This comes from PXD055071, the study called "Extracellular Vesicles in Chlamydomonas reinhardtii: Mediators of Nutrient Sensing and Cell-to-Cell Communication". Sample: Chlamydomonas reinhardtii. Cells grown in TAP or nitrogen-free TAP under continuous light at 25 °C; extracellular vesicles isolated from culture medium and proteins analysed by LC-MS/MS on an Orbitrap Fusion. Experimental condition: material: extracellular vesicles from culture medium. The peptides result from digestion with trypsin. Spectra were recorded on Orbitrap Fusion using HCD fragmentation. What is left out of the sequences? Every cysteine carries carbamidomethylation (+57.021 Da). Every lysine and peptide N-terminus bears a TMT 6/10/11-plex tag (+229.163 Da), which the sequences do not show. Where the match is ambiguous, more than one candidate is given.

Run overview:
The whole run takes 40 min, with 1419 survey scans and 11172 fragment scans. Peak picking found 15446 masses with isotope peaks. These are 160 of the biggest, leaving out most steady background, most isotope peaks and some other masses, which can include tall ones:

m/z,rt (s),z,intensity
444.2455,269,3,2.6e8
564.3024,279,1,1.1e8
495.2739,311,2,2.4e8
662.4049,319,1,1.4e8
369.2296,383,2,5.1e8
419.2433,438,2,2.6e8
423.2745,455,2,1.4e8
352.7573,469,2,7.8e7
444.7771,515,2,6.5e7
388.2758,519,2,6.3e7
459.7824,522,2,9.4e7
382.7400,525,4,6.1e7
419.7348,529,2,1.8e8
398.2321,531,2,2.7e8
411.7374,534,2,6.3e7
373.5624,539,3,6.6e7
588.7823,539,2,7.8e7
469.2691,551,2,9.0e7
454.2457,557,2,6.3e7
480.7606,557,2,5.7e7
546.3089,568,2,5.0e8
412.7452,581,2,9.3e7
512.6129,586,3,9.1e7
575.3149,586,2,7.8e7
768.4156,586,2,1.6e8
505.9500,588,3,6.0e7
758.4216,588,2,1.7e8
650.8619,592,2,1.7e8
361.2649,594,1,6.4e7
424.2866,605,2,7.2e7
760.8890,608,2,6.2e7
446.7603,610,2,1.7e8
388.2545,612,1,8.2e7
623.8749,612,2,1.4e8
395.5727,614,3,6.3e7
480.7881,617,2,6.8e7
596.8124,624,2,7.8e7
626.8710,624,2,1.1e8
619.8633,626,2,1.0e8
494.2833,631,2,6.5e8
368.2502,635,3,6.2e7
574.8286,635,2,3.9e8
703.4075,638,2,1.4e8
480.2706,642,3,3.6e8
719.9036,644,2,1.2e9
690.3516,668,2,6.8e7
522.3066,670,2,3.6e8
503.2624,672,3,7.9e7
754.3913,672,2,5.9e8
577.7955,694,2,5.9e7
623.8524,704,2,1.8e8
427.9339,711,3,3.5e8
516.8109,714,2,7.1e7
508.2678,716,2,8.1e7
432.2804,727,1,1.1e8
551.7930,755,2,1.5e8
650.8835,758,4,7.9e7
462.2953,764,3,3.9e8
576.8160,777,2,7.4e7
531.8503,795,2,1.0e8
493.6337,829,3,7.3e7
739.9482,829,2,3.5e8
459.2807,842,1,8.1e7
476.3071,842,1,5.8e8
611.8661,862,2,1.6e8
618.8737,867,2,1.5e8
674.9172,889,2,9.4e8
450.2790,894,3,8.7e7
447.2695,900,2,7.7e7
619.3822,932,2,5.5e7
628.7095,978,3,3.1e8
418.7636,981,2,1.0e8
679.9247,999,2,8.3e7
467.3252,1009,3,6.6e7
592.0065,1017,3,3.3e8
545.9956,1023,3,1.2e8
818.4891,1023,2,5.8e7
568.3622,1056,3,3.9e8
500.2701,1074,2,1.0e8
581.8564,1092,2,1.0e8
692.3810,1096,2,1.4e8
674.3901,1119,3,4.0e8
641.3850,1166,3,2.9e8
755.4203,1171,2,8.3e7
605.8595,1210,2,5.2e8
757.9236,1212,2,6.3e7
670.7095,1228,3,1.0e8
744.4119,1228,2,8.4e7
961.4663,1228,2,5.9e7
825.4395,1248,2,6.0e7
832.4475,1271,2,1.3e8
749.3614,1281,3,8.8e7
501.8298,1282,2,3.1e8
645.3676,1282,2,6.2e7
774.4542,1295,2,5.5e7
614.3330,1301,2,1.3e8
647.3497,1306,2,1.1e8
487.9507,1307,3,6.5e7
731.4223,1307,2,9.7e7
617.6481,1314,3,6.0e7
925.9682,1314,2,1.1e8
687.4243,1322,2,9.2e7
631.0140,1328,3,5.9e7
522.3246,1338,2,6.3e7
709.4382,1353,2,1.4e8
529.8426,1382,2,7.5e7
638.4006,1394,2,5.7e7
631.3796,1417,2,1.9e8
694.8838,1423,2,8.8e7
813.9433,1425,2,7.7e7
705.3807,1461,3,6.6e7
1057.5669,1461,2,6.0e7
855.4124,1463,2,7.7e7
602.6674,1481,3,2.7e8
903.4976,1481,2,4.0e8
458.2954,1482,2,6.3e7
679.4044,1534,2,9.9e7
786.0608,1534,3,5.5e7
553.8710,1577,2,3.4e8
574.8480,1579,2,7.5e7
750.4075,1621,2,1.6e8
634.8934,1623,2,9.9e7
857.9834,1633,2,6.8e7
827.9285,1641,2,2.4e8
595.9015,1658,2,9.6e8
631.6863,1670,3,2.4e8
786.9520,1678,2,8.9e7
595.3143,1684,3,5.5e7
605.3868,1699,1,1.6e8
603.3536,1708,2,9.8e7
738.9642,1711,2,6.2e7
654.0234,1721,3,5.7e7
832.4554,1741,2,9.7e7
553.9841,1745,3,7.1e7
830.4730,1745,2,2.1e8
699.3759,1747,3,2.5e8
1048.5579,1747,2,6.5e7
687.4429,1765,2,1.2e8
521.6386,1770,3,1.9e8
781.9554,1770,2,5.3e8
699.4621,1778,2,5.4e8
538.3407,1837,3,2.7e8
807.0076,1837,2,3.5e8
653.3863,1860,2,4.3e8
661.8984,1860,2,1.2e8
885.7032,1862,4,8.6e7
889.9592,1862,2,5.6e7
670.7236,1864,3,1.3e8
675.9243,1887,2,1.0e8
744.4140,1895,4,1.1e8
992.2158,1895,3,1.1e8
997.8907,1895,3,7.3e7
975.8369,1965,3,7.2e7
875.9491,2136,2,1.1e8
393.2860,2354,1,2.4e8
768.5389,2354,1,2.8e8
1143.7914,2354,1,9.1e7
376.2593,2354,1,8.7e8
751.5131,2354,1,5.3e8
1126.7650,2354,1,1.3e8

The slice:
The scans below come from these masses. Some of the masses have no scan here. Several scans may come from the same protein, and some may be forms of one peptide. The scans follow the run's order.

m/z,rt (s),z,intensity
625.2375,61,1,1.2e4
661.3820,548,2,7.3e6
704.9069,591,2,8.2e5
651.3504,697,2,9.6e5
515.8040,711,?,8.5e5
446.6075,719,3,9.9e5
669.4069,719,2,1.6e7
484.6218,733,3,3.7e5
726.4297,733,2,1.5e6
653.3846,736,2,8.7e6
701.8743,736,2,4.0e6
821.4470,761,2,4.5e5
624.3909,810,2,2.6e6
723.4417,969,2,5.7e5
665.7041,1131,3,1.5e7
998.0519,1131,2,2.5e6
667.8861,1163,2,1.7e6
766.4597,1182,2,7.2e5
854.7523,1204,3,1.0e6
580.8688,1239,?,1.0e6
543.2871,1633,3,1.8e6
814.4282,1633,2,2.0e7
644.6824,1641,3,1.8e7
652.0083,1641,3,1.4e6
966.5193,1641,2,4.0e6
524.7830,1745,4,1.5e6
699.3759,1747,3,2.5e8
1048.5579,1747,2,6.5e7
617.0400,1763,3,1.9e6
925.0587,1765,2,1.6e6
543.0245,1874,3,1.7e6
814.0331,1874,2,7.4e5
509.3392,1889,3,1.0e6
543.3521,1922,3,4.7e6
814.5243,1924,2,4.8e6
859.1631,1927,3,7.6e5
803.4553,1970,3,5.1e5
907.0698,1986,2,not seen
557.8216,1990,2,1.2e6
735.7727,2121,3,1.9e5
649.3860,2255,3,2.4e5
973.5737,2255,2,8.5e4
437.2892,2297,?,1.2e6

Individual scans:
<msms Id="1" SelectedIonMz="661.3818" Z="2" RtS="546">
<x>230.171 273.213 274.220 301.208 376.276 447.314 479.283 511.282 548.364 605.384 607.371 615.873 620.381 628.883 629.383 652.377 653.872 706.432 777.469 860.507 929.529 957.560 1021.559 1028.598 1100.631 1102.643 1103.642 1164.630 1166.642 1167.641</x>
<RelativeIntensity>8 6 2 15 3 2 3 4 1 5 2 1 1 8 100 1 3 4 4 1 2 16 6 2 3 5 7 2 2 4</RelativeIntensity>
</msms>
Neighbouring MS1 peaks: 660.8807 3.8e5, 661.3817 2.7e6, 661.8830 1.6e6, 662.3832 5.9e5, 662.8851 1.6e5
Proposed sequence: APM[Oxidation]ATGTAK
Confidence: 0.95
Not ruled out: n/a
From: Uncharacterized protein (CHLRE_09g392867v5, A0A2K3DCH9)
Ions assigned: {"629.38": "prec-64^2", "957.56": "y8-64", "301.21": "b1", "230.17": "intact tag", "273.21": "a1", "1021.56": "y8", "605.38": "y4", "777.47": "y6", "706.43": "y5", "511.28": "y8^2", "479.28": "y8-64^2", "376.28": "y1", "447.31": "y2", "652.38": "prec-18^2", "860.51": "y7-64", "548.36": "y3"}

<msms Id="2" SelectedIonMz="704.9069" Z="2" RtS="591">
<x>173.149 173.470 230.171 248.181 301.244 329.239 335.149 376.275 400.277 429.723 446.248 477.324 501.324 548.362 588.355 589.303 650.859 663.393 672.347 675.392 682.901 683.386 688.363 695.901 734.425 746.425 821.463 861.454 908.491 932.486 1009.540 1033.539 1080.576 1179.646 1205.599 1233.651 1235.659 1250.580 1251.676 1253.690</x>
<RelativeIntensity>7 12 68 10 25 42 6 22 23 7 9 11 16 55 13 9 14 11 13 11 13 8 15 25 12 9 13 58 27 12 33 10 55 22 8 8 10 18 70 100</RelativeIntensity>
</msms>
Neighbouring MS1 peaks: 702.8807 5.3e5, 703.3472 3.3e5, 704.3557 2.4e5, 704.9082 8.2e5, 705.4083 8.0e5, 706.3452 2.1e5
Proposed sequence: VATSSADATK
Confidence: 0.99
Not ruled out: n/a
From: Uncharacterized protein (CHLRE_09g392867v5, A0A2K3DCH9)
Ions assigned: {"230.17": "intact tag", "861.45": "b7", "548.36": "y3", "1080.58": "y9", "329.24": "b1", "1009.54": "y8", "908.49": "y7", "695.90": "prec-18^2", "301.24": "a1", "400.28": "b2", "376.28": "y1", "501.32": "b3", "821.46": "y6", "588.36": "b4", "932.49": "b8", "734.43": "y5", "675.39": "b5", "663.39": "y4", "477.32": "y2", "1033.54": "b9", "746.43": "b6"}

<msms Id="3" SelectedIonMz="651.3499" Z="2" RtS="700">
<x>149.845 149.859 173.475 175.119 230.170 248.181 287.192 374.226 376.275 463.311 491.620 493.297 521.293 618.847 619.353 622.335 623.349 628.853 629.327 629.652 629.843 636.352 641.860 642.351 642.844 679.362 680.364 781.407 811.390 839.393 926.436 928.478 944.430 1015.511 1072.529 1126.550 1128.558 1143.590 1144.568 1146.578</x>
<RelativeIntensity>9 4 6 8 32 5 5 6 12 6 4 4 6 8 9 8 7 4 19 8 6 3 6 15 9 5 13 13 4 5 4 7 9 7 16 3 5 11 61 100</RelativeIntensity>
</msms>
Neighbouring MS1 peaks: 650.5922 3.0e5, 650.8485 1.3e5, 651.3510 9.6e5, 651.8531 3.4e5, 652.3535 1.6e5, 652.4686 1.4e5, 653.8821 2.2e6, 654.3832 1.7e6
Proposed sequence: GSFTGCSK
Confidence: 0.99
Not ruled out: n/a
From: Uncharacterized protein (CHLRE_09g392867v5, A0A2K3DCH9)
Ions assigned: {"230.17": "intact tag", "642.35": "prec-18^2", "781.41": "y5", "680.36": "y4", "376.28": "y1", "642.84": "prec-17^2", "622.34": "b4", "928.48": "y6", "1015.51": "y7", "623.35": "y3", "521.29": "b3", "463.31": "y2", "374.23": "b2", "679.36": "b5", "287.19": "b1", "839.39": "b6", "926.44": "b7", "493.30": "a3"}

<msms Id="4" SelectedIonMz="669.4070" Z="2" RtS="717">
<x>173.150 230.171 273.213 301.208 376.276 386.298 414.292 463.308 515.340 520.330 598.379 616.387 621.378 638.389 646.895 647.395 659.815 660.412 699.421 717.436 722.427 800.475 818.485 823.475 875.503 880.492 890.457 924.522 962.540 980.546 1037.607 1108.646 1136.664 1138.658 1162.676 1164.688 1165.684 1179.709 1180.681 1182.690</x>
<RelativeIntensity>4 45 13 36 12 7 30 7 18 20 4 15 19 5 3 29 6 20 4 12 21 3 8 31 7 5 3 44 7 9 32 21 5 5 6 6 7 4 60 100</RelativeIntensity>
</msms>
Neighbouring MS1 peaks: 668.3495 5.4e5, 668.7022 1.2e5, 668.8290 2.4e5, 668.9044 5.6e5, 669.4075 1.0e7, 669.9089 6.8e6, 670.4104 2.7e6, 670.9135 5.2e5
Proposed sequence: ALTTTTGSK
Confidence: 0.99
Not ruled out: n/a
From: Uncharacterized protein (CHLRE_09g392867v5, A0A2K3DCH9)
Ions assigned: {"230.17": "intact tag", "924.52": "y7", "301.21": "b1", "1037.61": "y8", "823.48": "y6", "414.29": "b2", "722.43": "y5", "520.33": "y3", "621.38": "y4", "515.34": "b3", "616.39": "b4", "273.21": "a1", "717.44": "b5", "376.28": "y1", "818.49": "b6", "463.31": "y2", "386.30": "a2", "875.50": "b7", "962.54": "b8", "598.38": "b4-18", "699.42": "b5-18", "800.48": "b6-18"}

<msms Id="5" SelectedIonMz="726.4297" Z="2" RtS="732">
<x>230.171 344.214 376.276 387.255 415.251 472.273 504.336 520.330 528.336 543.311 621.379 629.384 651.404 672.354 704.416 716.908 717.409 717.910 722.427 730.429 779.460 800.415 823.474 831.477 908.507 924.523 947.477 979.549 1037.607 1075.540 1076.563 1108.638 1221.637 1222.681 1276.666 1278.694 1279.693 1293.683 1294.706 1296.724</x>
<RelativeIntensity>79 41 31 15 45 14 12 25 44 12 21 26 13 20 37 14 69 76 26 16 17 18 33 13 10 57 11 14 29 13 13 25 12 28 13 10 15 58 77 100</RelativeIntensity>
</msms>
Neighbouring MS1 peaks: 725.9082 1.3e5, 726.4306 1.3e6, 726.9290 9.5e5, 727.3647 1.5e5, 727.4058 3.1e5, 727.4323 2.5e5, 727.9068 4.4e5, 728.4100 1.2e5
Relative to scan 4, the neutral mass is about 114.05 Da heavier. Recurring here: scan 4's y1, y3, y4, y5, y6, y7 and y8. Moved by the same mass: scan 4's b1 to 415.25 (b2 here), b2 to 528.34 (b3 here), b3 to 629.38 (b4 here), b4 to 730.43 (b5 here), b5 to 831.48 (b6 here).
Proposed sequence: NALTTTTGSK
Confidence: 0.99
Not ruled out: n/a
From: Uncharacterized protein (CHLRE_09g392867v5, A0A2K3DCH9)
Ions assigned: {"230.17": "intact tag", "717.91": "prec-17^2", "924.52": "y7", "415.25": "b2", "528.34": "b3", "344.21": "b1", "704.42": "y5-18", "823.47": "y6", "376.28": "y1", "1037.61": "y8", "722.43": "y5", "629.38": "b4", "520.33": "y3", "1108.64": "y9", "621.38": "y4", "730.43": "b5", "387.26": "a2", "831.48": "b6"}

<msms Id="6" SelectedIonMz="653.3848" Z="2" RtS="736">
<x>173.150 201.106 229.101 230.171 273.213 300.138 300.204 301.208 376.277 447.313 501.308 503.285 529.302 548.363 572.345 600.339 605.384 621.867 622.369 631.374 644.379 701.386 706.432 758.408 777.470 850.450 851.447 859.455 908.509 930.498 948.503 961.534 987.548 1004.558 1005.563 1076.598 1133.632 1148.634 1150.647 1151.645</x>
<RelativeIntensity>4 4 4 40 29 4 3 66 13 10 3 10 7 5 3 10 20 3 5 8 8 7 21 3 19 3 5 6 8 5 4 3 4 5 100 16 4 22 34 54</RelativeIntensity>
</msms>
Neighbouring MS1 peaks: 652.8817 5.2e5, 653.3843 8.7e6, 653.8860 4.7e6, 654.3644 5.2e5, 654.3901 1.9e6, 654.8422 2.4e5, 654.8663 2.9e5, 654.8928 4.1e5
Compared with scan 1, the neutral mass is about 15.99 Da lighter. The peaks in common include that scan's b1, y1, y2, y3, y4, y5 and y6. Shifted by that mass, divided by the ion's charge: that scan's y8 to 1005.56, y8^2 to 503.29.
Proposed sequence: APMATGTAK
Confidence: 0.99
Not ruled out: n/a
From: Uncharacterized protein (CHLRE_09g392867v5, A0A2K3DCH9)
Ions assigned: {"1005.56": "y8", "301.21": "b1", "230.17": "intact tag", "273.21": "a1", "706.43": "y5", "605.38": "y4", "777.47": "y6", "376.28": "y1", "600.34": "b4", "503.29": "y8^2", "447.31": "y2", "644.38": "prec-18^2", "908.51": "y7", "529.30": "b3", "701.39": "b5", "859.46": "b7", "548.36": "y3", "930.50": "b8", "229.10": "internal PM", "987.55": "y8-18", "201.11": "internal PM-28", "300.14": "internal PMA", "758.41": "b6", "572.35": "a4", "501.31": "a3"}

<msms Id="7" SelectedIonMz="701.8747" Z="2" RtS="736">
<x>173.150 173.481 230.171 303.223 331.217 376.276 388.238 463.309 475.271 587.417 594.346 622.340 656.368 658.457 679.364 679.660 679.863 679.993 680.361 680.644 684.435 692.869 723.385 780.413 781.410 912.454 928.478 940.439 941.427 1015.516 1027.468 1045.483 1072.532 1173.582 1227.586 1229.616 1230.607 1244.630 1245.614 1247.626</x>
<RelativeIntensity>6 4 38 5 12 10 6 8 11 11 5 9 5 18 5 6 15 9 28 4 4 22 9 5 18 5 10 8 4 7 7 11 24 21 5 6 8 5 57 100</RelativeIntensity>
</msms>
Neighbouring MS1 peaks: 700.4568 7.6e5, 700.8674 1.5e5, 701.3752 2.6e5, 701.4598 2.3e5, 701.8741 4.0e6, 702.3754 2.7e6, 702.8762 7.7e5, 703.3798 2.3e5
Against scan 3, this peptide measures about 101.05 Da heavier. The peaks in common include that scan's y1, y2, y4, y5, y6 and y7. Moved by the same mass: that scan's b1 to 388.24 (b2 here), b2 to 475.27 (b3 here), b3 to 622.34 (b4 here), b4 to 723.39 (b5 here), b5 to 780.41 (b6 here).
Proposed sequence: TGSFTGCSK
Confidence: 0.99
Not ruled out: n/a
From: Uncharacterized protein (CHLRE_09g392867v5, A0A2K3DCH9)
Ions assigned: {"230.17": "intact tag", "680.36": "y4", "1072.53": "y8", "692.87": "prec-18^2", "781.41": "y5", "331.22": "b1", "475.27": "b3", "928.48": "y6", "376.28": "y1", "622.34": "b4", "723.39": "b5", "940.44": "b7", "463.31": "y2", "1015.52": "y7", "1027.47": "b8", "388.24": "b2", "303.22": "a1", "780.41": "b6", "594.35": "a4"}

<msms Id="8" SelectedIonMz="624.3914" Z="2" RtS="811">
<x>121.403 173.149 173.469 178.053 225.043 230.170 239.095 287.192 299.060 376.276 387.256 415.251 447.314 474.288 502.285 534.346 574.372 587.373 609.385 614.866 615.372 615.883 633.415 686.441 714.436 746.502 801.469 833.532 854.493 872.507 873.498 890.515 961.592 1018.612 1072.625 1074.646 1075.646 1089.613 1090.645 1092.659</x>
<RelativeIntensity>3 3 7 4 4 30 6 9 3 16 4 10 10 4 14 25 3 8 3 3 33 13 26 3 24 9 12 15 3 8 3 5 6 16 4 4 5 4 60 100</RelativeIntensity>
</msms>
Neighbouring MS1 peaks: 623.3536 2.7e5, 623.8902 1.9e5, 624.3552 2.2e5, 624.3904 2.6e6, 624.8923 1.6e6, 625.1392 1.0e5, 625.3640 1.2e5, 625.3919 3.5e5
Proposed sequence: GQSIVSAK
Confidence: 0.99
Not ruled out: n/a
From: Uncharacterized protein (CHLRE_09g392867v5, A0A2K3DCH9)
Ions assigned: {"615.37": "b4", "230.17": "intact tag", "633.42": "y4", "534.35": "y3", "714.44": "b5", "376.28": "y1", "833.53": "y6", "502.29": "b3", "615.88": "prec-17^2", "801.47": "b6", "415.25": "b2", "447.31": "y2", "287.19": "b1", "746.50": "y5", "587.37": "a4", "872.51": "b7", "961.59": "y7", "387.26": "a2", "474.29": "a3", "686.44": "a5", "854.49": "b7-18"}

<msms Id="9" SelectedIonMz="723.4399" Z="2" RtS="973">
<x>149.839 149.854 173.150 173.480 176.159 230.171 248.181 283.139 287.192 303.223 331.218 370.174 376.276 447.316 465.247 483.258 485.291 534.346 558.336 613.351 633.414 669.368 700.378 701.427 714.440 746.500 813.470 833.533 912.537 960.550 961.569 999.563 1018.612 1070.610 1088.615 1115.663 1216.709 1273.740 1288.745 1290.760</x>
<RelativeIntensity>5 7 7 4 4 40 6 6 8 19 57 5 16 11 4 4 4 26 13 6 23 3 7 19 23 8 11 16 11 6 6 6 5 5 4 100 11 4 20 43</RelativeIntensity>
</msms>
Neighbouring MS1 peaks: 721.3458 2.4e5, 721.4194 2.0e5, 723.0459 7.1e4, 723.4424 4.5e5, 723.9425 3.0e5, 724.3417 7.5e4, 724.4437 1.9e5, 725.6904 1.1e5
Compared with scan 8, this peptide measures about 198.10 Da heavier. The peaks in common include scan 8's y1, y2, y3, y4, y5 and y6. Moved by the same mass: scan 8's b1 to 485.29 (b3 here), b2 to 613.35 (b4 here), b3 to 700.38 (b5 here), b4 to 813.47 (b6 here), b5 to 912.54 (b7 here).
Proposed sequence: TPGQSIVSAK
Confidence: 0.99
Not ruled out: n/a
From: Uncharacterized protein (CHLRE_09g392867v5, A0A2K3DCH9)
Ions assigned: {"1115.66": "y9", "331.22": "b1", "230.17": "intact tag", "534.35": "y3", "633.41": "y4", "714.44": "prec-18^2", "303.22": "a1", "833.53": "y6", "376.28": "y1", "558.34": "y9^2", "813.47": "b6", "912.54": "b7", "447.32": "y2", "746.50": "y5", "700.38": "b5", "999.56": "b8", "283.14": "internal PGQ", "613.35": "b4", "1070.61": "b9", "1018.61": "y8", "370.17": "internal PGQS", "485.29": "b3", "483.26": "internal PGQSI"}

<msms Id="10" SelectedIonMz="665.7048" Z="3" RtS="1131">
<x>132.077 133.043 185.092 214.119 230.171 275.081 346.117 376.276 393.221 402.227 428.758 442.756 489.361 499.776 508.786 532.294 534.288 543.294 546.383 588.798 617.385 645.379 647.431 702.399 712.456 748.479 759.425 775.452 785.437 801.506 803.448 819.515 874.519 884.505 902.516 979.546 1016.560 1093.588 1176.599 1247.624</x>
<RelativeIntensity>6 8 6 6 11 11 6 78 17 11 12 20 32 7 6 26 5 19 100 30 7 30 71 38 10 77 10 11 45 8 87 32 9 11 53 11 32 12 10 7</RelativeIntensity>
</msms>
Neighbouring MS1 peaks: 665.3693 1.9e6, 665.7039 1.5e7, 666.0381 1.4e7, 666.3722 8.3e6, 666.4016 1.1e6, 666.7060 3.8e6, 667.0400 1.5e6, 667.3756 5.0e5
Proposed sequence: TSNLGTVNCATTGIK
Confidence: 0.99
Not ruled out: n/a
From: Uncharacterized protein (CHLRE_09g392867v5, A0A2K3DCH9)
Ions assigned: {"546.38": "y3", "803.45": "b6", "376.28": "y1", "748.48": "y5", "647.43": "y4", "902.52": "b7", "785.44": "b6-18", "702.40": "b5", "489.36": "y2", "819.52": "y6", "1016.56": "b8", "645.38": "b4", "532.29": "b3", "1093.59": "y8", "884.51": "b7-18", "275.08": "internal NC", "979.55": "y7", "230.17": "intact tag", "775.45": "a6", "1176.60": "b9", "874.52": "a7", "133.04": "immonium C(cam)", "801.51": "y6-18", "1247.62": "b10", "617.39": "a4", "214.12": "internal VN", "346.12": "internal NCA"}

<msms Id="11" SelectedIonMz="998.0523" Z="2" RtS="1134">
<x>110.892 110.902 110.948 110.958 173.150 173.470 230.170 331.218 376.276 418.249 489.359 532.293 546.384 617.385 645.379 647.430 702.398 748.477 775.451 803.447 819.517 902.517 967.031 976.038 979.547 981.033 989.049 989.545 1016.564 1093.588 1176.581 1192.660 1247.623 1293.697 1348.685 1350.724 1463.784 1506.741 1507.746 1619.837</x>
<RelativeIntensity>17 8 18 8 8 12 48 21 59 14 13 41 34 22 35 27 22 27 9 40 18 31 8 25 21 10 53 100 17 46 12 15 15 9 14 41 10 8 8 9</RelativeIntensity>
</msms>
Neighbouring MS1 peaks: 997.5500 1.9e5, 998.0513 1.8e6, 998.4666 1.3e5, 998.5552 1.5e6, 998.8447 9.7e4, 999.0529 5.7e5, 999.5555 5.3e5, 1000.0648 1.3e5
The same neutral mass as scan 10, in a different charge state and at about the same time. Recurring here: that scan's y1, y2, y3, y4, y5, y6, y7 and y8.
Proposed sequence: TSNLGTVNCATTGIK
Confidence: 0.99
Not ruled out: n/a
From: Uncharacterized protein (CHLRE_09g392867v5, A0A2K3DCH9)
Ions assigned: {"989.55": "prec-17^2", "376.28": "y1", "989.05": "prec-18^2", "230.17": "intact tag", "1093.59": "y8", "532.29": "b3", "1350.72": "y11", "803.45": "b6", "645.38": "b4", "546.38": "y3", "902.52": "b7", "748.48": "y5", "647.43": "y4", "702.40": "b5", "617.39": "a4", "979.55": "y7", "331.22": "b1", "819.52": "y6", "1016.56": "b8", "1192.66": "y9", "1247.62": "b10", "1348.69": "b11", "418.25": "b2", "489.36": "y2", "1176.58": "b9", "1293.70": "y10", "775.45": "a6", "1619.84": "b14", "1507.75": "b13 iso1", "1506.74": "b13"}

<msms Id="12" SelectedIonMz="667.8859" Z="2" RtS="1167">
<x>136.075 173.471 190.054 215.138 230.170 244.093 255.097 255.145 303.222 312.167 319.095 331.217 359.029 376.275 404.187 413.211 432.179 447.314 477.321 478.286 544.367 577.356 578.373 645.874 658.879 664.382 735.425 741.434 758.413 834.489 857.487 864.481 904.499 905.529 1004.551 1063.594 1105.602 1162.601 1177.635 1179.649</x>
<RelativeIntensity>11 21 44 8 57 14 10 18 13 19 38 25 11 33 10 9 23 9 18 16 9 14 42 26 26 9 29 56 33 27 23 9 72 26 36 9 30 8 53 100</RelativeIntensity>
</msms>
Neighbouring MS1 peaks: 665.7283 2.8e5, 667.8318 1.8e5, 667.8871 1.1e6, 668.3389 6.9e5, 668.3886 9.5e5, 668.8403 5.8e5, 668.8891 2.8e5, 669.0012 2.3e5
Proposed sequence: TFVSAVATGPR
Confidence: 0.99
Not ruled out: n/a
From: Uncharacterized protein (CHLRE_09g392867v5, A0A2K3DCH9)
Ions assigned: {"230.17": "intact tag", "1004.55": "y10", "758.41": "y8", "735.43": "b5", "834.49": "b6", "658.88": "prec-18^2", "905.53": "b7", "331.22": "b1", "857.49": "y9", "312.17": "y3-17", "255.15": "y2-17", "478.29": "b2", "577.36": "b3", "303.22": "a1", "664.38": "b4", "413.21": "y4-17", "1063.59": "b9"}

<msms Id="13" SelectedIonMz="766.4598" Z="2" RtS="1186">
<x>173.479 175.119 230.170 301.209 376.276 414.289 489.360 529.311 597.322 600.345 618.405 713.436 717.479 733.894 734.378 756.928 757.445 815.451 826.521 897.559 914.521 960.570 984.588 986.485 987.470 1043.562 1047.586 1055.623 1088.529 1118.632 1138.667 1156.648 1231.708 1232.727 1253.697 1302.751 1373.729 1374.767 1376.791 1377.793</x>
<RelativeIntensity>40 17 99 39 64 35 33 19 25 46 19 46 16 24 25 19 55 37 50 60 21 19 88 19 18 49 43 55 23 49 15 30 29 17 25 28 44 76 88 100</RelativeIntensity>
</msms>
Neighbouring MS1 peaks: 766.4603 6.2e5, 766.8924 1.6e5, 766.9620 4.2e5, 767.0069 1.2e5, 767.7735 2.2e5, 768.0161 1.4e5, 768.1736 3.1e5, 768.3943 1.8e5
Proposed sequence: AIASN[Deamidated]QVEIK
Confidence: 0.60
Not ruled out: AIASNQ[Deamidated]VEIK (prob. 0.35)
From: Uncharacterized protein (CHLRE_09g392867v5, A0A2K3DCH9)
Ions assigned (first sequence): {"230.17": "intact tag", "376.28": "y1", "757.45": "prec-18^2", "1118.63": "y8", "1043.56": "b8", "1047.59": "y7", "301.21": "b1", "815.45": "b6", "414.29": "b2", "489.36": "y2", "1156.65": "b9", "1231.71": "y9", "914.52": "b7", "618.41": "y3", "960.57": "y6", "717.48": "y4"}

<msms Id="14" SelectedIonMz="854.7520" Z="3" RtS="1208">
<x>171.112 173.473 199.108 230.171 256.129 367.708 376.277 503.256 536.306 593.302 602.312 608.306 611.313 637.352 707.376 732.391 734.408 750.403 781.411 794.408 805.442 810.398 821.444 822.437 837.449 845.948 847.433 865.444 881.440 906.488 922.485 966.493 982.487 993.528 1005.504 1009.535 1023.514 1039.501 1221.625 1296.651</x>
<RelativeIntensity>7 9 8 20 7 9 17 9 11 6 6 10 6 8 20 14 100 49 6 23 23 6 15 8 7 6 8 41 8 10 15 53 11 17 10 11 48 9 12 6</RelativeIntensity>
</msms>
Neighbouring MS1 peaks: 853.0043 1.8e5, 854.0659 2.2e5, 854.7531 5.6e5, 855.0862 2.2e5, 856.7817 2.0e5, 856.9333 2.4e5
Proposed sequence: FACVSATGPTCTASTAP[Oxidation]TCK
Confidence: 0.55
Not ruled out: FACVSATGP[Oxidation]TCTASTAPTCK (prob. 0.10); something unlisted (prob. 0.35)
From: Uncharacterized protein (CHLRE_09g392867v5, A0A2K3DCH9), if the peptide is right
Ions assigned (first sequence): {"966.49": "b7", "750.40": "y4", "1023.51": "b8", "865.44": "b6", "794.41": "b5", "707.38": "b4", "230.17": "intact tag", "376.28": "y1", "821.44": "y5", "922.49": "y6", "732.39": "y4-18", "1221.63": "b10", "536.31": "y2", "1009.54": "y7", "1005.50": "b8-18", "608.31": "b3", "637.35": "y3", "847.43": "b6-18", "199.11": "internal PT", "256.13": "internal TGP", "837.45": "a6", "171.11": "internal PT-28"}

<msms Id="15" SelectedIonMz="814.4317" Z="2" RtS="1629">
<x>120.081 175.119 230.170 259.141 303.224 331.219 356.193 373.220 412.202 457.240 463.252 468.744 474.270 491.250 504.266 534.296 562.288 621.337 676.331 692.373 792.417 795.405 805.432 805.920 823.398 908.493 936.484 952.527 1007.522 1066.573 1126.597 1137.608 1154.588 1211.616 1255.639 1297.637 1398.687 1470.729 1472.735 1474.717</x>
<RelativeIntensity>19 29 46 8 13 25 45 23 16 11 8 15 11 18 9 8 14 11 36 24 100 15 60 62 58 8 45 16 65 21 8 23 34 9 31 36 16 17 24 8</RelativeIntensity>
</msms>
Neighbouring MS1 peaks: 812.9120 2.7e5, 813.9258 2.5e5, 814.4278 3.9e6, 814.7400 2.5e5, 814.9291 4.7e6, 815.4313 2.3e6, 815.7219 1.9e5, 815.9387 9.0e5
Proposed sequence: TCANFLAFTPTR
Confidence: 0.99
Not ruled out: n/a
From: Uncharacterized protein (CHLRE_09g392867v5, A0A2K3DCH9)
Ions assigned: {"1007.52": "b7", "805.92": "prec-17^2", "805.43": "prec-18^2", "823.40": "b5", "230.17": "intact tag", "936.48": "b6", "356.19": "y3-17", "676.33": "b4", "1297.64": "y11", "1154.59": "b8", "1255.64": "b9", "175.12": "y1", "331.22": "b1", "692.37": "y6", "373.22": "y3", "1137.61": "y10", "1066.57": "y9", "120.08": "immonium F", "491.25": "b2", "952.53": "y8", "795.41": "a5", "562.29": "b3", "303.22": "a1", "621.34": "y5", "474.27": "y4", "457.24": "y4-17", "908.49": "a6", "534.30": "a3", "463.25": "a2", "1126.60": "a8", "259.14": "y2-17"}

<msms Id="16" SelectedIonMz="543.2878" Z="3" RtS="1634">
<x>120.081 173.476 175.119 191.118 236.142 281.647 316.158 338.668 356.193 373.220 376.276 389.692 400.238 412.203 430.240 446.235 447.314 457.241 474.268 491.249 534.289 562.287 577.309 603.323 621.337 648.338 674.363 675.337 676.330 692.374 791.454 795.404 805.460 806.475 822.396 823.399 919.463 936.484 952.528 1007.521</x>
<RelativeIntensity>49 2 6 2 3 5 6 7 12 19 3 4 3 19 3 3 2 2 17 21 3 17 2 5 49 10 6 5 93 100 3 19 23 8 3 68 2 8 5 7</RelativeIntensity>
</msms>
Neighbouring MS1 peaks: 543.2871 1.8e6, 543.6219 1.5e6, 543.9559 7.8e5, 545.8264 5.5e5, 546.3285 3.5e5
Same neutral mass as scan 15, at another charge and at about the same time. The peaks in common include that scan's b6, b7, y1, y3, y4, y5, y6 and y8.
Proposed sequence: TCANFLAFTPTR
Confidence: 0.99
Not ruled out: n/a
From: Uncharacterized protein (CHLRE_09g392867v5, A0A2K3DCH9)
Ions assigned: {"692.37": "y6", "676.33": "b4", "823.40": "b5", "120.08": "immonium F", "621.34": "y5", "805.46": "y7", "491.25": "b2", "373.22": "y3", "795.40": "a5", "474.27": "y4", "562.29": "b3", "356.19": "y3-17", "648.34": "a4", "936.48": "b6", "1007.52": "b7", "175.12": "y1", "674.36": "y6-18", "603.32": "y5-18", "952.53": "y8", "534.29": "a3", "457.24": "y4-17", "919.46": "b6-17"}

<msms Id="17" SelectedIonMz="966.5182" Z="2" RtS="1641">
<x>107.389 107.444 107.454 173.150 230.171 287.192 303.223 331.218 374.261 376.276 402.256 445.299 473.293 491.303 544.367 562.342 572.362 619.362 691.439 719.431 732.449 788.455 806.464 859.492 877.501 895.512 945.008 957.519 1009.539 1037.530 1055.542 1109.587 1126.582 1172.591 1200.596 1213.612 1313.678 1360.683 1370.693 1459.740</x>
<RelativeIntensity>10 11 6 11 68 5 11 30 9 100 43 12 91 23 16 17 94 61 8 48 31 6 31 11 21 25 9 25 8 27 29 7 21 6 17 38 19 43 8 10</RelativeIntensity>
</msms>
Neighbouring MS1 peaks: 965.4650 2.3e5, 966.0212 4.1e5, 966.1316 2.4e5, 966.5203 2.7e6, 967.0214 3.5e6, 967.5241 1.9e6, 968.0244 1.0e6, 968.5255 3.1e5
Proposed sequence: TAAVFSACYLGADK
Confidence: 0.99
Not ruled out: n/a
From: Uncharacterized protein (CHLRE_09g392867v5, A0A2K3DCH9)
Ions assigned: {"376.28": "y1", "572.36": "b4", "473.29": "b3", "230.17": "intact tag", "619.36": "y4", "719.43": "b5", "402.26": "b2", "1360.68": "y10", "1213.61": "y9", "732.45": "y5", "806.46": "b6", "331.22": "b1", "1055.54": "y7", "1037.53": "b8", "957.52": "prec-18^2", "895.51": "y6", "491.30": "y2", "1126.58": "y8", "877.50": "b7", "1313.68": "b10", "1200.60": "b9", "562.34": "y3", "544.37": "a4", "445.30": "a3", "303.22": "a1", "859.49": "b7-18", "1459.74": "y11", "374.26": "a2", "691.44": "a5", "1009.54": "a8", "1370.69": "b11", "788.46": "b6-18"}

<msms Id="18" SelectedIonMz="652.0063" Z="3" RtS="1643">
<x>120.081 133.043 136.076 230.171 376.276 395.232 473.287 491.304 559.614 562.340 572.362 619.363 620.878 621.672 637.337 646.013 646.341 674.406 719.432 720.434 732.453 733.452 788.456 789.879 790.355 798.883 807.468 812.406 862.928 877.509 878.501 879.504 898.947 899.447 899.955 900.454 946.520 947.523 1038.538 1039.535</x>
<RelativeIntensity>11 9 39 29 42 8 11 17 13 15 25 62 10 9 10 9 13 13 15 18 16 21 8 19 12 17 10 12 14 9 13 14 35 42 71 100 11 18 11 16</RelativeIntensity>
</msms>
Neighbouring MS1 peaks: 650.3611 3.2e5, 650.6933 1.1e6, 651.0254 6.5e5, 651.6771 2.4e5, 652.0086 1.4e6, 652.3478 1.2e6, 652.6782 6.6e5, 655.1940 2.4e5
Proposed sequence: unassigned

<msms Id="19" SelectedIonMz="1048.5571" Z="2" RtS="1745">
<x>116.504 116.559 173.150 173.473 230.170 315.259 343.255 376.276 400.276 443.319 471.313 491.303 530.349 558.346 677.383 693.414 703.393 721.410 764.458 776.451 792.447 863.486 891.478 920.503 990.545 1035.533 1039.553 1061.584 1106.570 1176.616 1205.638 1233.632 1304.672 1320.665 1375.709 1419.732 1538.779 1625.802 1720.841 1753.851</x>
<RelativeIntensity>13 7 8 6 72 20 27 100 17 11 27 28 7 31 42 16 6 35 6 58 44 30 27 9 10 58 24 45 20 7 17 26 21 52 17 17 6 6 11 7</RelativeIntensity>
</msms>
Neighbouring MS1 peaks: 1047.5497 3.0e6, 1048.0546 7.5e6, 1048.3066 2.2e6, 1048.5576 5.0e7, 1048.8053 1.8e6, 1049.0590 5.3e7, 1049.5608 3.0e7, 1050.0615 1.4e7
Proposed sequence: LGASYAAGDAVDVWDK
Confidence: 0.99
Not ruled out: n/a
From: Uncharacterized protein (CHLRE_09g392867v5, A0A2K3DCH9)
Ions assigned: {"376.28": "y1", "230.17": "intact tag", "1035.53": "b9", "776.45": "y4", "1320.67": "b12", "1061.58": "y7", "792.45": "b6", "677.38": "y3", "721.41": "b5", "558.35": "b4", "863.49": "b7", "491.30": "y2", "891.48": "y5", "343.26": "b1", "471.31": "b3", "1233.63": "y9", "1039.55": "prec-18^2", "1304.67": "y10", "1106.57": "b10", "315.26": "a1", "1205.64": "b11", "400.28": "b2", "1375.71": "y11", "1419.73": "b13", "693.41": "a5", "443.32": "a3", "1720.84": "b15", "990.55": "y6", "920.50": "b8", "1753.85": "y15", "530.35": "a4", "1176.62": "y8", "1538.78": "y12", "1625.80": "y13", "703.39": "b5-18"}

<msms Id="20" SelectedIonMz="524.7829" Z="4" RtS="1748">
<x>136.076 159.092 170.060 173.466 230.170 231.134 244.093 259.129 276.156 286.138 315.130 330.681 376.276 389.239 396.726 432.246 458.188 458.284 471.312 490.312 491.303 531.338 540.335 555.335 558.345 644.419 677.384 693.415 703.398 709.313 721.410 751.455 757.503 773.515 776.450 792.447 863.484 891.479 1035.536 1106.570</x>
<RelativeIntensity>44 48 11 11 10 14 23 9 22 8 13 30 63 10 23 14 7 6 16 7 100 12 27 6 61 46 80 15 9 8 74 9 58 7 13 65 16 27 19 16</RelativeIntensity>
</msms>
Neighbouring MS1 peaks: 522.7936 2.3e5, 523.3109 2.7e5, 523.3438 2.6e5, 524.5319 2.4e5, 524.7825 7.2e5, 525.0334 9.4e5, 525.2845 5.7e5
Same neutral mass as scan 19, at another charge and at about the same time. Recurring here: scan 19's b7, b9, b10, y1, y2, y3, y4 and y5.
Proposed sequence: LGASYAAGDAVDVWDK
Confidence: 0.99
Not ruled out: n/a
From: Uncharacterized protein (CHLRE_09g392867v5, A0A2K3DCH9)
Ions assigned: {"491.30": "y2", "677.38": "y3", "721.41": "b5", "792.45": "b6", "376.28": "y1", "558.35": "b4", "159.09": "immonium W", "136.08": "immonium Y", "330.68": "y3-17^2", "891.48": "y5", "540.34": "b4-18", "244.09": "internal AGD", "1035.54": "b9", "1106.57": "b10", "471.31": "b3", "863.48": "b7", "693.42": "a5", "315.13": "internal AAGD", "776.45": "y4", "230.17": "intact tag", "703.40": "b5-18", "286.14": "internal DAV"}

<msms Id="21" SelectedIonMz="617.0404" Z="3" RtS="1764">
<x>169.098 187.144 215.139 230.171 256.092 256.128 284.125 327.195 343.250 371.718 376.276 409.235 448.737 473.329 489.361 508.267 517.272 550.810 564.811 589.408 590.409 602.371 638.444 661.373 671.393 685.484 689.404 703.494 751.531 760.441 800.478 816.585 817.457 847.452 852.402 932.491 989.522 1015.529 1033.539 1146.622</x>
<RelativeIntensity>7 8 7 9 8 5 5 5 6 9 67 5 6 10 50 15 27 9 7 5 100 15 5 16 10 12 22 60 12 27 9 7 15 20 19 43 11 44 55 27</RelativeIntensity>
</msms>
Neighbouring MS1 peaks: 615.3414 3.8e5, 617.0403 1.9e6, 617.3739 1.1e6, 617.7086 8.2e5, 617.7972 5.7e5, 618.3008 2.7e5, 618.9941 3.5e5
Proposed sequence: LGTTSAGDTLLTIK
Confidence: 0.99
Not ruled out: n/a
From: Uncharacterized protein (CHLRE_09g392867v5, A0A2K3DCH9)
Ions assigned: {"590.41": "y3", "376.28": "y1", "703.49": "y4", "1033.54": "b9", "489.36": "y2", "1015.53": "b9-18", "932.49": "b8", "1146.62": "b10", "760.44": "b6", "689.40": "b5", "602.37": "b4", "817.46": "b7", "685.48": "y4-18", "671.39": "b5-18", "473.33": "a3", "230.17": "intact tag", "187.14": "internal TL-28", "215.14": "internal TL"}

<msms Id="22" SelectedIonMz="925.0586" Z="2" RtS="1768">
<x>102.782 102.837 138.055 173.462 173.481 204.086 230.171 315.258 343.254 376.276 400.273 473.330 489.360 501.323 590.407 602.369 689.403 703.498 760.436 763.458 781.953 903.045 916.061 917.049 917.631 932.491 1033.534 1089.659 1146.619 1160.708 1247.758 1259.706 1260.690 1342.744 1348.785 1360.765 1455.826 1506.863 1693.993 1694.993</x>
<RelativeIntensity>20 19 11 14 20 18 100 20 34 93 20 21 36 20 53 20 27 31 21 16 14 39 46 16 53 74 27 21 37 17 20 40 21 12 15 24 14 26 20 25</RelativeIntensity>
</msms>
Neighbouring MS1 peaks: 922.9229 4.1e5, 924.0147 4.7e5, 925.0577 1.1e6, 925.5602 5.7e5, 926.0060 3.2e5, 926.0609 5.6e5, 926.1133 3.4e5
Same neutral mass as scan 21, in a different charge state and at about the same time. Recurring here: scan 21's b6, b8, b9, b10, y1, y2, y3 and y4.
Proposed sequence: LGTTSAGDTLLTIK
Confidence: 0.99
Not ruled out: n/a
From: Uncharacterized protein (CHLRE_09g392867v5, A0A2K3DCH9)
Ions assigned: {"230.17": "intact tag", "376.28": "y1", "932.49": "b8", "917.63": "y6", "590.41": "y3", "916.06": "prec-18^2", "1259.71": "b11", "1146.62": "b10", "489.36": "y2", "343.25": "b1", "703.50": "y4", "689.40": "b5", "1033.53": "b9", "1506.86": "y13", "1360.77": "b12", "1089.66": "y8", "760.44": "b6", "473.33": "a3", "400.27": "b2", "1247.76": "y10", "501.32": "b3", "602.37": "b4", "315.26": "a1", "1160.71": "y9", "1348.79": "y11", "1455.83": "b13-18", "1342.74": "b12-18"}

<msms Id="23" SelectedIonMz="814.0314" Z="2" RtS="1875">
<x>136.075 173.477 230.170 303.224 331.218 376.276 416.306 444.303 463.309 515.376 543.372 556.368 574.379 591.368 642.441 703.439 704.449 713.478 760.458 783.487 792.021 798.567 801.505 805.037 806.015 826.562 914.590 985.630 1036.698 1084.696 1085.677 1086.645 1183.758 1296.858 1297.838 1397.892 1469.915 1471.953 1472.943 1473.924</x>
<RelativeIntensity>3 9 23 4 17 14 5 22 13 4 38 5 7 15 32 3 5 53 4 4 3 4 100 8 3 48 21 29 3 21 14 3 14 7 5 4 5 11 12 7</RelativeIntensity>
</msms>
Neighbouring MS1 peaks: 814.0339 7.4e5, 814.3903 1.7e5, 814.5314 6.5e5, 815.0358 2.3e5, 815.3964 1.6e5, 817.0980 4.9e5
Proposed sequence: TIVVALPIQSK
Confidence: 0.99
Not ruled out: n/a
From: Uncharacterized protein (CHLRE_09g392867v5, A0A2K3DCH9)
Ions assigned: {"801.51": "y5", "713.48": "b5", "826.56": "b6", "543.37": "b3", "642.44": "b4", "985.63": "y7", "230.17": "intact tag", "444.30": "b2", "914.59": "y6", "1084.70": "y8", "331.22": "b1", "591.37": "y3", "1183.76": "y9", "376.28": "y1", "463.31": "y2", "1296.86": "y10", "704.45": "y4", "416.31": "a2", "515.38": "a3", "783.49": "y5-18", "303.22": "a1", "798.57": "a6", "1036.70": "b8"}

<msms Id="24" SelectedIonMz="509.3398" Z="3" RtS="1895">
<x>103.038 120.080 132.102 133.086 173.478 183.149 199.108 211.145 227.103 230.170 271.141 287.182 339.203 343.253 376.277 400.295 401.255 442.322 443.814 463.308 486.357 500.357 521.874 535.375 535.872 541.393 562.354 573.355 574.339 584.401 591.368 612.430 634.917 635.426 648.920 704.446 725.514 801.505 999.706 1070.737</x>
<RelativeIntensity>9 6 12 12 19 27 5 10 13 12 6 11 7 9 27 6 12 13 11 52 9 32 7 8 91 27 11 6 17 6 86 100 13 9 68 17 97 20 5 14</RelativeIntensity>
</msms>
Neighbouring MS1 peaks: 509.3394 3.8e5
Relative to scan 23, this peptide measures about 101.05 Da lighter. Shared peaks include that scan's y1, y2, y3, y4 and y5. Shifted by that mass: scan 23's b2 to 343.25 (b1 here), b3 to 442.32 (b2 here), b4 to 541.39 (b3 here), b5 to 612.43 (b4 here), b6 to 725.51 (b5 here).
Proposed sequence: IVVALPIQSK
Confidence: 0.99
Not ruled out: n/a
From: Uncharacterized protein (CHLRE_09g392867v5, A0A2K3DCH9)
Ions assigned: {"612.43": "b4", "725.51": "b5", "591.37": "y3", "463.31": "y2", "541.39": "b3", "183.15": "internal LP-28", "376.28": "y1", "801.51": "y5", "704.45": "y4", "574.34": "y3-17", "442.32": "b2", "401.26": "y5^2", "230.17": "intact tag", "287.18": "y3-18^2", "211.15": "internal LP", "343.25": "b1", "339.20": "internal PIQ", "573.36": "y3-18"}

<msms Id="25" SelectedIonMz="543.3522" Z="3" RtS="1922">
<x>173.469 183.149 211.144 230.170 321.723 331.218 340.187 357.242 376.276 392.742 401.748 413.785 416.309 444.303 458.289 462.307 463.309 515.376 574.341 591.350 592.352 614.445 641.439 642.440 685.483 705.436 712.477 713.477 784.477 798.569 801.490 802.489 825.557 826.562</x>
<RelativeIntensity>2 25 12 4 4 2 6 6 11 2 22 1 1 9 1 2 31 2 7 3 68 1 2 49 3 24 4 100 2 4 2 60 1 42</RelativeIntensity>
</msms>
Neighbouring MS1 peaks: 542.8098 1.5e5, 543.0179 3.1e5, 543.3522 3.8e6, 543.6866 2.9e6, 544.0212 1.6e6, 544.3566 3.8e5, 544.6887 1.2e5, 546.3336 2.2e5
Relative to scan 23, this peptide measures about 0.99 Da heavier. Shared peaks include scan 23's b1, b2, b4, b5, b6, y1 and y2. Moved by the same mass: scan 23's y3 to 592.35, y4 to 705.44, y5 to 802.49.
Proposed sequence: TIVVALPIQ[Deamidated]SK
Confidence: 0.99
Not ruled out: n/a
From: Uncharacterized protein (CHLRE_09g392867v5, A0A2K3DCH9)
Ions assigned: {"713.48": "b5", "592.35": "y3", "802.49": "y5", "642.44": "b4", "826.56": "b6", "463.31": "y2", "183.15": "internal LP-28", "705.44": "y4", "401.75": "y5^2", "211.14": "internal LP", "376.28": "y1", "444.30": "b2", "574.34": "y3-18", "340.19": "internal PIQ[Deamidated]", "230.17": "intact tag", "798.57": "a6", "685.48": "a5", "331.22": "b1", "784.48": "y5-18", "515.38": "a3", "392.74": "y5-18^2", "614.45": "a4", "458.29": "y6^2", "416.31": "a2"}

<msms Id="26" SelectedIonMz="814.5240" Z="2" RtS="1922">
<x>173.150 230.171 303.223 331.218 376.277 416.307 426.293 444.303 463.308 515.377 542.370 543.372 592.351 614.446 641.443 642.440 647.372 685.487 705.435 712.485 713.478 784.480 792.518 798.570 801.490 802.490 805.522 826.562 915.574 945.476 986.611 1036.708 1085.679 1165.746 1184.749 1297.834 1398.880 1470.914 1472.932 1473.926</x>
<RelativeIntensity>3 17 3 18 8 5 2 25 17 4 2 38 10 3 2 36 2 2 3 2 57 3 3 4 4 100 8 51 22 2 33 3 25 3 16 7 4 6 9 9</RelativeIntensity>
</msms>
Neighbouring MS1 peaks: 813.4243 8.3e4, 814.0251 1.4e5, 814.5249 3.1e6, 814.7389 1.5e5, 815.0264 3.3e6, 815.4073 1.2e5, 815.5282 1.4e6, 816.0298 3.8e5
Same neutral mass as scan 25, at another charge and at about the same time. Recurring here: scan 25's b4, b5, b6, y1, y2, y3, y4 and y5.
Proposed sequence: TIVVALPIQ[Deamidated]SK
Confidence: 0.99
Not ruled out: n/a
From: Uncharacterized protein (CHLRE_09g392867v5, A0A2K3DCH9)
Ions assigned: {"802.49": "y5", "713.48": "b5", "826.56": "b6", "543.37": "b3", "642.44": "b4", "986.61": "y7", "444.30": "b2", "1085.68": "y8", "915.57": "y6", "331.22": "b1", "463.31": "y2", "230.17": "intact tag", "1184.75": "y9", "592.35": "y3", "376.28": "y1", "805.52": "prec-18^2", "1297.83": "y10", "416.31": "a2", "798.57": "a6", "515.38": "a3", "1165.75": "b9", "614.45": "a4", "303.22": "a1", "1036.71": "b8", "705.44": "y4", "784.48": "y5-18", "426.29": "b2-18", "685.49": "a5"}

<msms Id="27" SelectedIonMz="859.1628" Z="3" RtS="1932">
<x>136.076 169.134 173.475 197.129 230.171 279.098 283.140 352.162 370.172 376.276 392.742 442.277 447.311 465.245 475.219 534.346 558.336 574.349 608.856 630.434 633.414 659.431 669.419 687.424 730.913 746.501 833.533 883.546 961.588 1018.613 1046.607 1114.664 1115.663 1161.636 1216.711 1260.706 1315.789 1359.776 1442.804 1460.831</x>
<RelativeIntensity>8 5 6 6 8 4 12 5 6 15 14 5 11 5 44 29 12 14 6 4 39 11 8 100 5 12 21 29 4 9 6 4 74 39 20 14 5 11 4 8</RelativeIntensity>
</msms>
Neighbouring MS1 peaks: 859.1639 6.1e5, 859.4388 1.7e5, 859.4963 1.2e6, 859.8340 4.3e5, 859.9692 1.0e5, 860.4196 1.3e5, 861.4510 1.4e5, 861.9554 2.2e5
Compared with scan 9, the neutral mass is about 1129.60 Da heavier. The peaks in common include scan 9's y2, y3, y4, y5, y6, y8, y9 and y9^2. Shifted by that mass: that scan's b1 to 1460.83 (b12 here).
Proposed sequence: VTGSIPVYDVVTPGQSIVSAK
Confidence: 0.99
Not ruled out: n/a
From: Uncharacterized protein (CHLRE_09g392867v5, A0A2K3DCH9)
Ions assigned: {"687.42": "b5", "1115.66": "y9", "475.22": "internal PVYD", "1161.64": "b9", "633.41": "y4", "534.35": "y3", "883.55": "b7", "833.53": "y6", "1216.71": "y10", "376.28": "y1", "1260.71": "b10", "746.50": "y5", "558.34": "y9^2", "283.14": "internal PGQ", "447.31": "y2", "659.43": "a5", "1359.78": "b11", "1018.61": "y8", "230.17": "intact tag", "136.08": "immonium Y", "1460.83": "b12", "669.42": "b5-18", "1046.61": "b8", "608.86": "y10^2", "370.17": "internal PGQS", "197.13": "internal PV", "1315.79": "y11", "169.13": "internal PV-28", "961.59": "y7", "279.10": "internal YD", "1442.80": "b12-18"}

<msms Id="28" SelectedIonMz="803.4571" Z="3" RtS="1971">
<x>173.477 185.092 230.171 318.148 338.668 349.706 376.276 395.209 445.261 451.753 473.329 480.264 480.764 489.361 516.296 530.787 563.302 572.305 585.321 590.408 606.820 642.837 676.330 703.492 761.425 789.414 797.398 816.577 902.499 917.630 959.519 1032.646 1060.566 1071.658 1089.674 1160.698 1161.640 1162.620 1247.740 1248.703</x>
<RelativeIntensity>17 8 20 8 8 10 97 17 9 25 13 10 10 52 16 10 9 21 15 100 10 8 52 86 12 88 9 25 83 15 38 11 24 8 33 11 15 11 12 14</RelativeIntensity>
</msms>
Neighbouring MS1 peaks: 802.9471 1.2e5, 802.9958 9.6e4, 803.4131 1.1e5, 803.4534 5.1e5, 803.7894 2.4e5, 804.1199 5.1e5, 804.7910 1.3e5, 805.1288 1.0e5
Compared with scan 22, the neutral mass is about 559.25 Da heavier. The peaks in common include that scan's y1, y2, y3, y4, y6, y8 and y10. Shifted by that mass: that scan's b1 to 902.50 (b7 here), b2 to 959.52 (b8 here), b3 to 1060.57 (b9 here).
Proposed sequence: SGAACLLGTTSAGDTLLTIK
Confidence: 0.99
Not ruled out: n/a
From: Uncharacterized protein (CHLRE_09g392867v5, A0A2K3DCH9)
Ions assigned: {"590.41": "y3", "376.28": "y1", "789.41": "b6", "703.49": "y4", "902.50": "b7", "489.36": "y2", "676.33": "b5", "959.52": "b8", "1089.67": "y8", "816.58": "y5", "1060.57": "b9", "230.17": "intact tag", "516.30": "b4", "917.63": "y6", "1247.74": "y10", "1032.65": "y7", "445.26": "b3", "1071.66": "y8-18"}

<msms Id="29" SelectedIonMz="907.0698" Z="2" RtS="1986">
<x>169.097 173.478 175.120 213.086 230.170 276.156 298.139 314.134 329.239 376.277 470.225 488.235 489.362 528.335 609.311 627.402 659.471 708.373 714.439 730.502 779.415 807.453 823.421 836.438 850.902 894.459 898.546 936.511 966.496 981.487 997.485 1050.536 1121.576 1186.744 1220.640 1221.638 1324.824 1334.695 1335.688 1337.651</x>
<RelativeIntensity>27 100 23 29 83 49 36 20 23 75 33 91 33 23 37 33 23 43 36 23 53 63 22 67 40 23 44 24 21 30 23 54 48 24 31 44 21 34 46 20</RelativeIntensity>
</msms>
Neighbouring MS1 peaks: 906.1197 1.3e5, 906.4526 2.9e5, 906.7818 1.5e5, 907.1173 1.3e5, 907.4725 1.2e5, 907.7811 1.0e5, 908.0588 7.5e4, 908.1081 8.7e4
Proposed sequence: VAGAVSLANAAGLIK
Confidence: 0.99
Not ruled out: n/a
From: Uncharacterized protein (CHLRE_09g392867v5, A0A2K3DCH9)
Ions assigned: {"230.17": "intact tag", "376.28": "y1", "898.55": "b8", "714.44": "b6", "489.36": "y2", "627.40": "b5", "1186.74": "y10", "730.50": "y5", "528.34": "b4", "329.24": "b1", "659.47": "y4"}

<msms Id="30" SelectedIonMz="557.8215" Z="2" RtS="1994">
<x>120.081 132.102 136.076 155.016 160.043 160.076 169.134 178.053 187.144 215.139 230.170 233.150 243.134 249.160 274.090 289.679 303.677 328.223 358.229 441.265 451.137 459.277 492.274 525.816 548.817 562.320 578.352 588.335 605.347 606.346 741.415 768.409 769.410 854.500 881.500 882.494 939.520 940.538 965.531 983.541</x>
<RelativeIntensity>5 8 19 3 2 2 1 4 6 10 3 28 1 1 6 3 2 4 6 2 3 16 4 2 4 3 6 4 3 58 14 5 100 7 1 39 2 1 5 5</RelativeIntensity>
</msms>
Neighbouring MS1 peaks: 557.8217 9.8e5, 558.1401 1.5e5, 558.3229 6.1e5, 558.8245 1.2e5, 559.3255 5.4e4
Proposed sequence: QTFYLTL
Confidence: 0.99
Not ruled out: n/a
From: Uncharacterized protein (CHLRE_09g392867v5, A0A2K3DCH9)
Ions assigned: {"769.41": "b4", "606.35": "b3", "882.49": "b5", "233.15": "y2", "136.08": "immonium Y", "459.28": "b2", "741.42": "a4", "215.14": "y2-18", "132.10": "y1", "854.50": "a5", "358.23": "b1", "578.35": "a3", "120.08": "immonium F", "983.54": "b6", "965.53": "b6-18", "548.82": "prec-18^2", "328.22": "y3-18", "588.34": "b3-18", "230.17": "intact tag", "441.27": "b2-18"}

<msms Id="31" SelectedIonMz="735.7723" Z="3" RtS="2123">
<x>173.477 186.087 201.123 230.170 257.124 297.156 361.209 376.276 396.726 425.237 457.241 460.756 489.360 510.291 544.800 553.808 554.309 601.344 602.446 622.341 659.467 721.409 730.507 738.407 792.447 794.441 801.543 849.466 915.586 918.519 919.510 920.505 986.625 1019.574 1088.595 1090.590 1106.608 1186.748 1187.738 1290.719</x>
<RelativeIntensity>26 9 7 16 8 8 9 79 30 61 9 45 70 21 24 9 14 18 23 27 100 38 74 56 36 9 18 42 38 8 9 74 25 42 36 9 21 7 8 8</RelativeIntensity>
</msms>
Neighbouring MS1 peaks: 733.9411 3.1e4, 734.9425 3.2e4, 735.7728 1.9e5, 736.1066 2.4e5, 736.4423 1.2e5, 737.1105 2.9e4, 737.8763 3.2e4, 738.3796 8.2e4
Relative to scan 29, the neutral mass is about 392.17 Da heavier. Recurring here: that scan's y1, y2, y4, y5 and y10. Shifted by that mass: scan 29's b1 to 721.41 (b5 here), b4 to 920.51 (b8 here), b5 to 1019.57 (b9 here), b6 to 1106.61 (b10 here), b8 to 1290.72 (b12 here).
Proposed sequence: TAGYVAGAVSLANAAGLIK
Confidence: 0.99
Not ruled out: n/a
From: Uncharacterized protein (CHLRE_09g392867v5, A0A2K3DCH9)
Ions assigned: {"659.47": "y4", "376.28": "y1", "730.51": "y5", "920.51": "b8", "489.36": "y2", "1019.57": "b9", "849.47": "b7", "721.41": "b5", "915.59": "y7", "1088.60": "b10-18", "792.45": "b6", "622.34": "b4", "986.63": "y8", "602.45": "y3", "1106.61": "b10", "801.54": "y6", "230.17": "intact tag", "186.09": "internal AN", "1290.72": "b12", "257.12": "internal ANA", "201.12": "internal SL", "1186.75": "y10"}

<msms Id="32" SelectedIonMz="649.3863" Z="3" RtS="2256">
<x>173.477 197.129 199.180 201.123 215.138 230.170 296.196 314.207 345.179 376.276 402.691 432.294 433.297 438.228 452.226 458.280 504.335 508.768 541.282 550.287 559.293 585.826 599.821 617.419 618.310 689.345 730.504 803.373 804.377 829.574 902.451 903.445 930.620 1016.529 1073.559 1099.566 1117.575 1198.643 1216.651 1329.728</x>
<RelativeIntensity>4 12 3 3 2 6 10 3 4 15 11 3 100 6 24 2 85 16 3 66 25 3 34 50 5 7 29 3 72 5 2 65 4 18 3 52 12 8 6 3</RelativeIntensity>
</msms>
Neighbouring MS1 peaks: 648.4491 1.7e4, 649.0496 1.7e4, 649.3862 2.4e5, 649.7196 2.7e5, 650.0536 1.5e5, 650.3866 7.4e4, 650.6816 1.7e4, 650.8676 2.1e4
Proposed sequence: VECADVLTVLLAGK
Confidence: 0.99
Not ruled out: n/a
From: Uncharacterized protein (CHLRE_09g392867v5, A0A2K3DCH9)
Ions assigned: {"433.30": "y2", "504.34": "y3", "804.38": "b5", "903.45": "b6", "1099.57": "b8-18", "617.42": "y4", "730.50": "y5", "1016.53": "b7", "376.28": "y1", "1117.58": "b8", "197.13": "internal LT-18", "296.20": "internal VLT-18", "1198.64": "b9-18", "689.35": "b4", "1216.65": "b9", "230.17": "intact tag", "618.31": "b3", "829.57": "y6", "930.62": "y7", "201.12": "internal TV", "1329.73": "b10", "314.21": "internal VLT", "458.28": "b2", "215.14": "internal LT"}

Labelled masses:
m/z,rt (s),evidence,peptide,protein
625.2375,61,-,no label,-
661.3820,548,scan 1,APM[Oxidation]ATGTAK,Uncharacterized protein (A0A2K3DCH9)
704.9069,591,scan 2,VATSSADATK,Uncharacterized protein (A0A2K3DCH9)
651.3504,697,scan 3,GSFTGCSK,Uncharacterized protein (A0A2K3DCH9)
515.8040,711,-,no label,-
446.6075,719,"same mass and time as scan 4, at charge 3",ALTTTTGSK,Uncharacterized protein (A0A2K3DCH9)
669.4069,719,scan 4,ALTTTTGSK,Uncharacterized protein (A0A2K3DCH9)
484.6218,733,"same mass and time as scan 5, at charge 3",NALTTTTGSK,Uncharacterized protein (A0A2K3DCH9)
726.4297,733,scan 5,NALTTTTGSK,Uncharacterized protein (A0A2K3DCH9)
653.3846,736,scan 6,APMATGTAK,Uncharacterized protein (A0A2K3DCH9)
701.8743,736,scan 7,TGSFTGCSK,Uncharacterized protein (A0A2K3DCH9)
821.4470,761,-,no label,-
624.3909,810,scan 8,GQSIVSAK,Uncharacterized protein (A0A2K3DCH9)
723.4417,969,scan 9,TPGQSIVSAK,Uncharacterized protein (A0A2K3DCH9)
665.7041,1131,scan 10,TSNLGTVNCATTGIK,Uncharacterized protein (A0A2K3DCH9)
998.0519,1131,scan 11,TSNLGTVNCATTGIK,Uncharacterized protein (A0A2K3DCH9)
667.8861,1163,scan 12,TFVSAVATGPR,Uncharacterized protein (A0A2K3DCH9)
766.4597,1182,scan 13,AIASN[Deamidated]QVEIK (site uncertain),Uncharacterized protein (A0A2K3DCH9)
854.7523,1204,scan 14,FACVSATGPTCTASTAP[Oxidation]TCK (uncertain),"Uncharacterized protein (A0A2K3DCH9), if the peptide is right"
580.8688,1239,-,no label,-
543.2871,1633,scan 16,TCANFLAFTPTR,Uncharacterized protein (A0A2K3DCH9)
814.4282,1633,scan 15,TCANFLAFTPTR,Uncharacterized protein (A0A2K3DCH9)
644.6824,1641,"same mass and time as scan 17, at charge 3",TAAVFSACYLGADK,Uncharacterized protein (A0A2K3DCH9)
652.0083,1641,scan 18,no label,-
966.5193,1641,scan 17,TAAVFSACYLGADK,Uncharacterized protein (A0A2K3DCH9)
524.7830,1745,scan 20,LGASYAAGDAVDVWDK,Uncharacterized protein (A0A2K3DCH9)
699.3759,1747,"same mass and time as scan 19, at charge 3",LGASYAAGDAVDVWDK,Uncharacterized protein (A0A2K3DCH9)
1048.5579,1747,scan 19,LGASYAAGDAVDVWDK,Uncharacterized protein (A0A2K3DCH9)
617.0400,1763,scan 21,LGTTSAGDTLLTIK,Uncharacterized protein (A0A2K3DCH9)
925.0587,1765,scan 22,LGTTSAGDTLLTIK,Uncharacterized protein (A0A2K3DCH9)
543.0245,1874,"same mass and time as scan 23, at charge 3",TIVVALPIQSK,Uncharacterized protein (A0A2K3DCH9)
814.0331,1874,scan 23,TIVVALPIQSK,Uncharacterized protein (A0A2K3DCH9)
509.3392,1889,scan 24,IVVALPIQSK,Uncharacterized protein (A0A2K3DCH9)
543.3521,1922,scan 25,TIVVALPIQ[Deamidated]SK,Uncharacterized protein (A0A2K3DCH9)
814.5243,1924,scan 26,TIVVALPIQ[Deamidated]SK,Uncharacterized protein (A0A2K3DCH9)
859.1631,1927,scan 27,VTGSIPVYDVVTPGQSIVSAK,Uncharacterized protein (A0A2K3DCH9)
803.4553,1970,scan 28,SGAACLLGTTSAGDTLLTIK,Uncharacterized protein (A0A2K3DCH9)
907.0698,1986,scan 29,VAGAVSLANAAGLIK,Uncharacterized protein (A0A2K3DCH9)
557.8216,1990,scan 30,QTFYLTL,Uncharacterized protein (A0A2K3DCH9)
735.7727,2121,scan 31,TAGYVAGAVSLANAAGLIK,Uncharacterized protein (A0A2K3DCH9)
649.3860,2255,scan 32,VECADVLTVLLAGK,Uncharacterized protein (A0A2K3DCH9)
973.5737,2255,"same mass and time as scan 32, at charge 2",VECADVLTVLLAGK,Uncharacterized protein (A0A2K3DCH9)
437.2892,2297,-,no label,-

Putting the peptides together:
- Scans 1, 2, 3, 4, 5, 6, 7, 8, 9, 10, 11, 12, 13, 15, 16, 17, 19, 20, 21, 22, 23, 24, 25, 26, 27, 28, 29, 30, 31 and 32: 23 peptides of Uncharacterized protein (CHLRE_09g392867v5, A0A2K3DCH9). These scans cover residues 1667-1676, 1778-1786, 1859-1877, 1897-1918, 2135-2143, 2290-2310, 2385-2399, 2451-2460, 2475-2505, 2517-2528, 2627-2640 and 2660-2695 of its 4389 residues. Scan 14 may belong here too.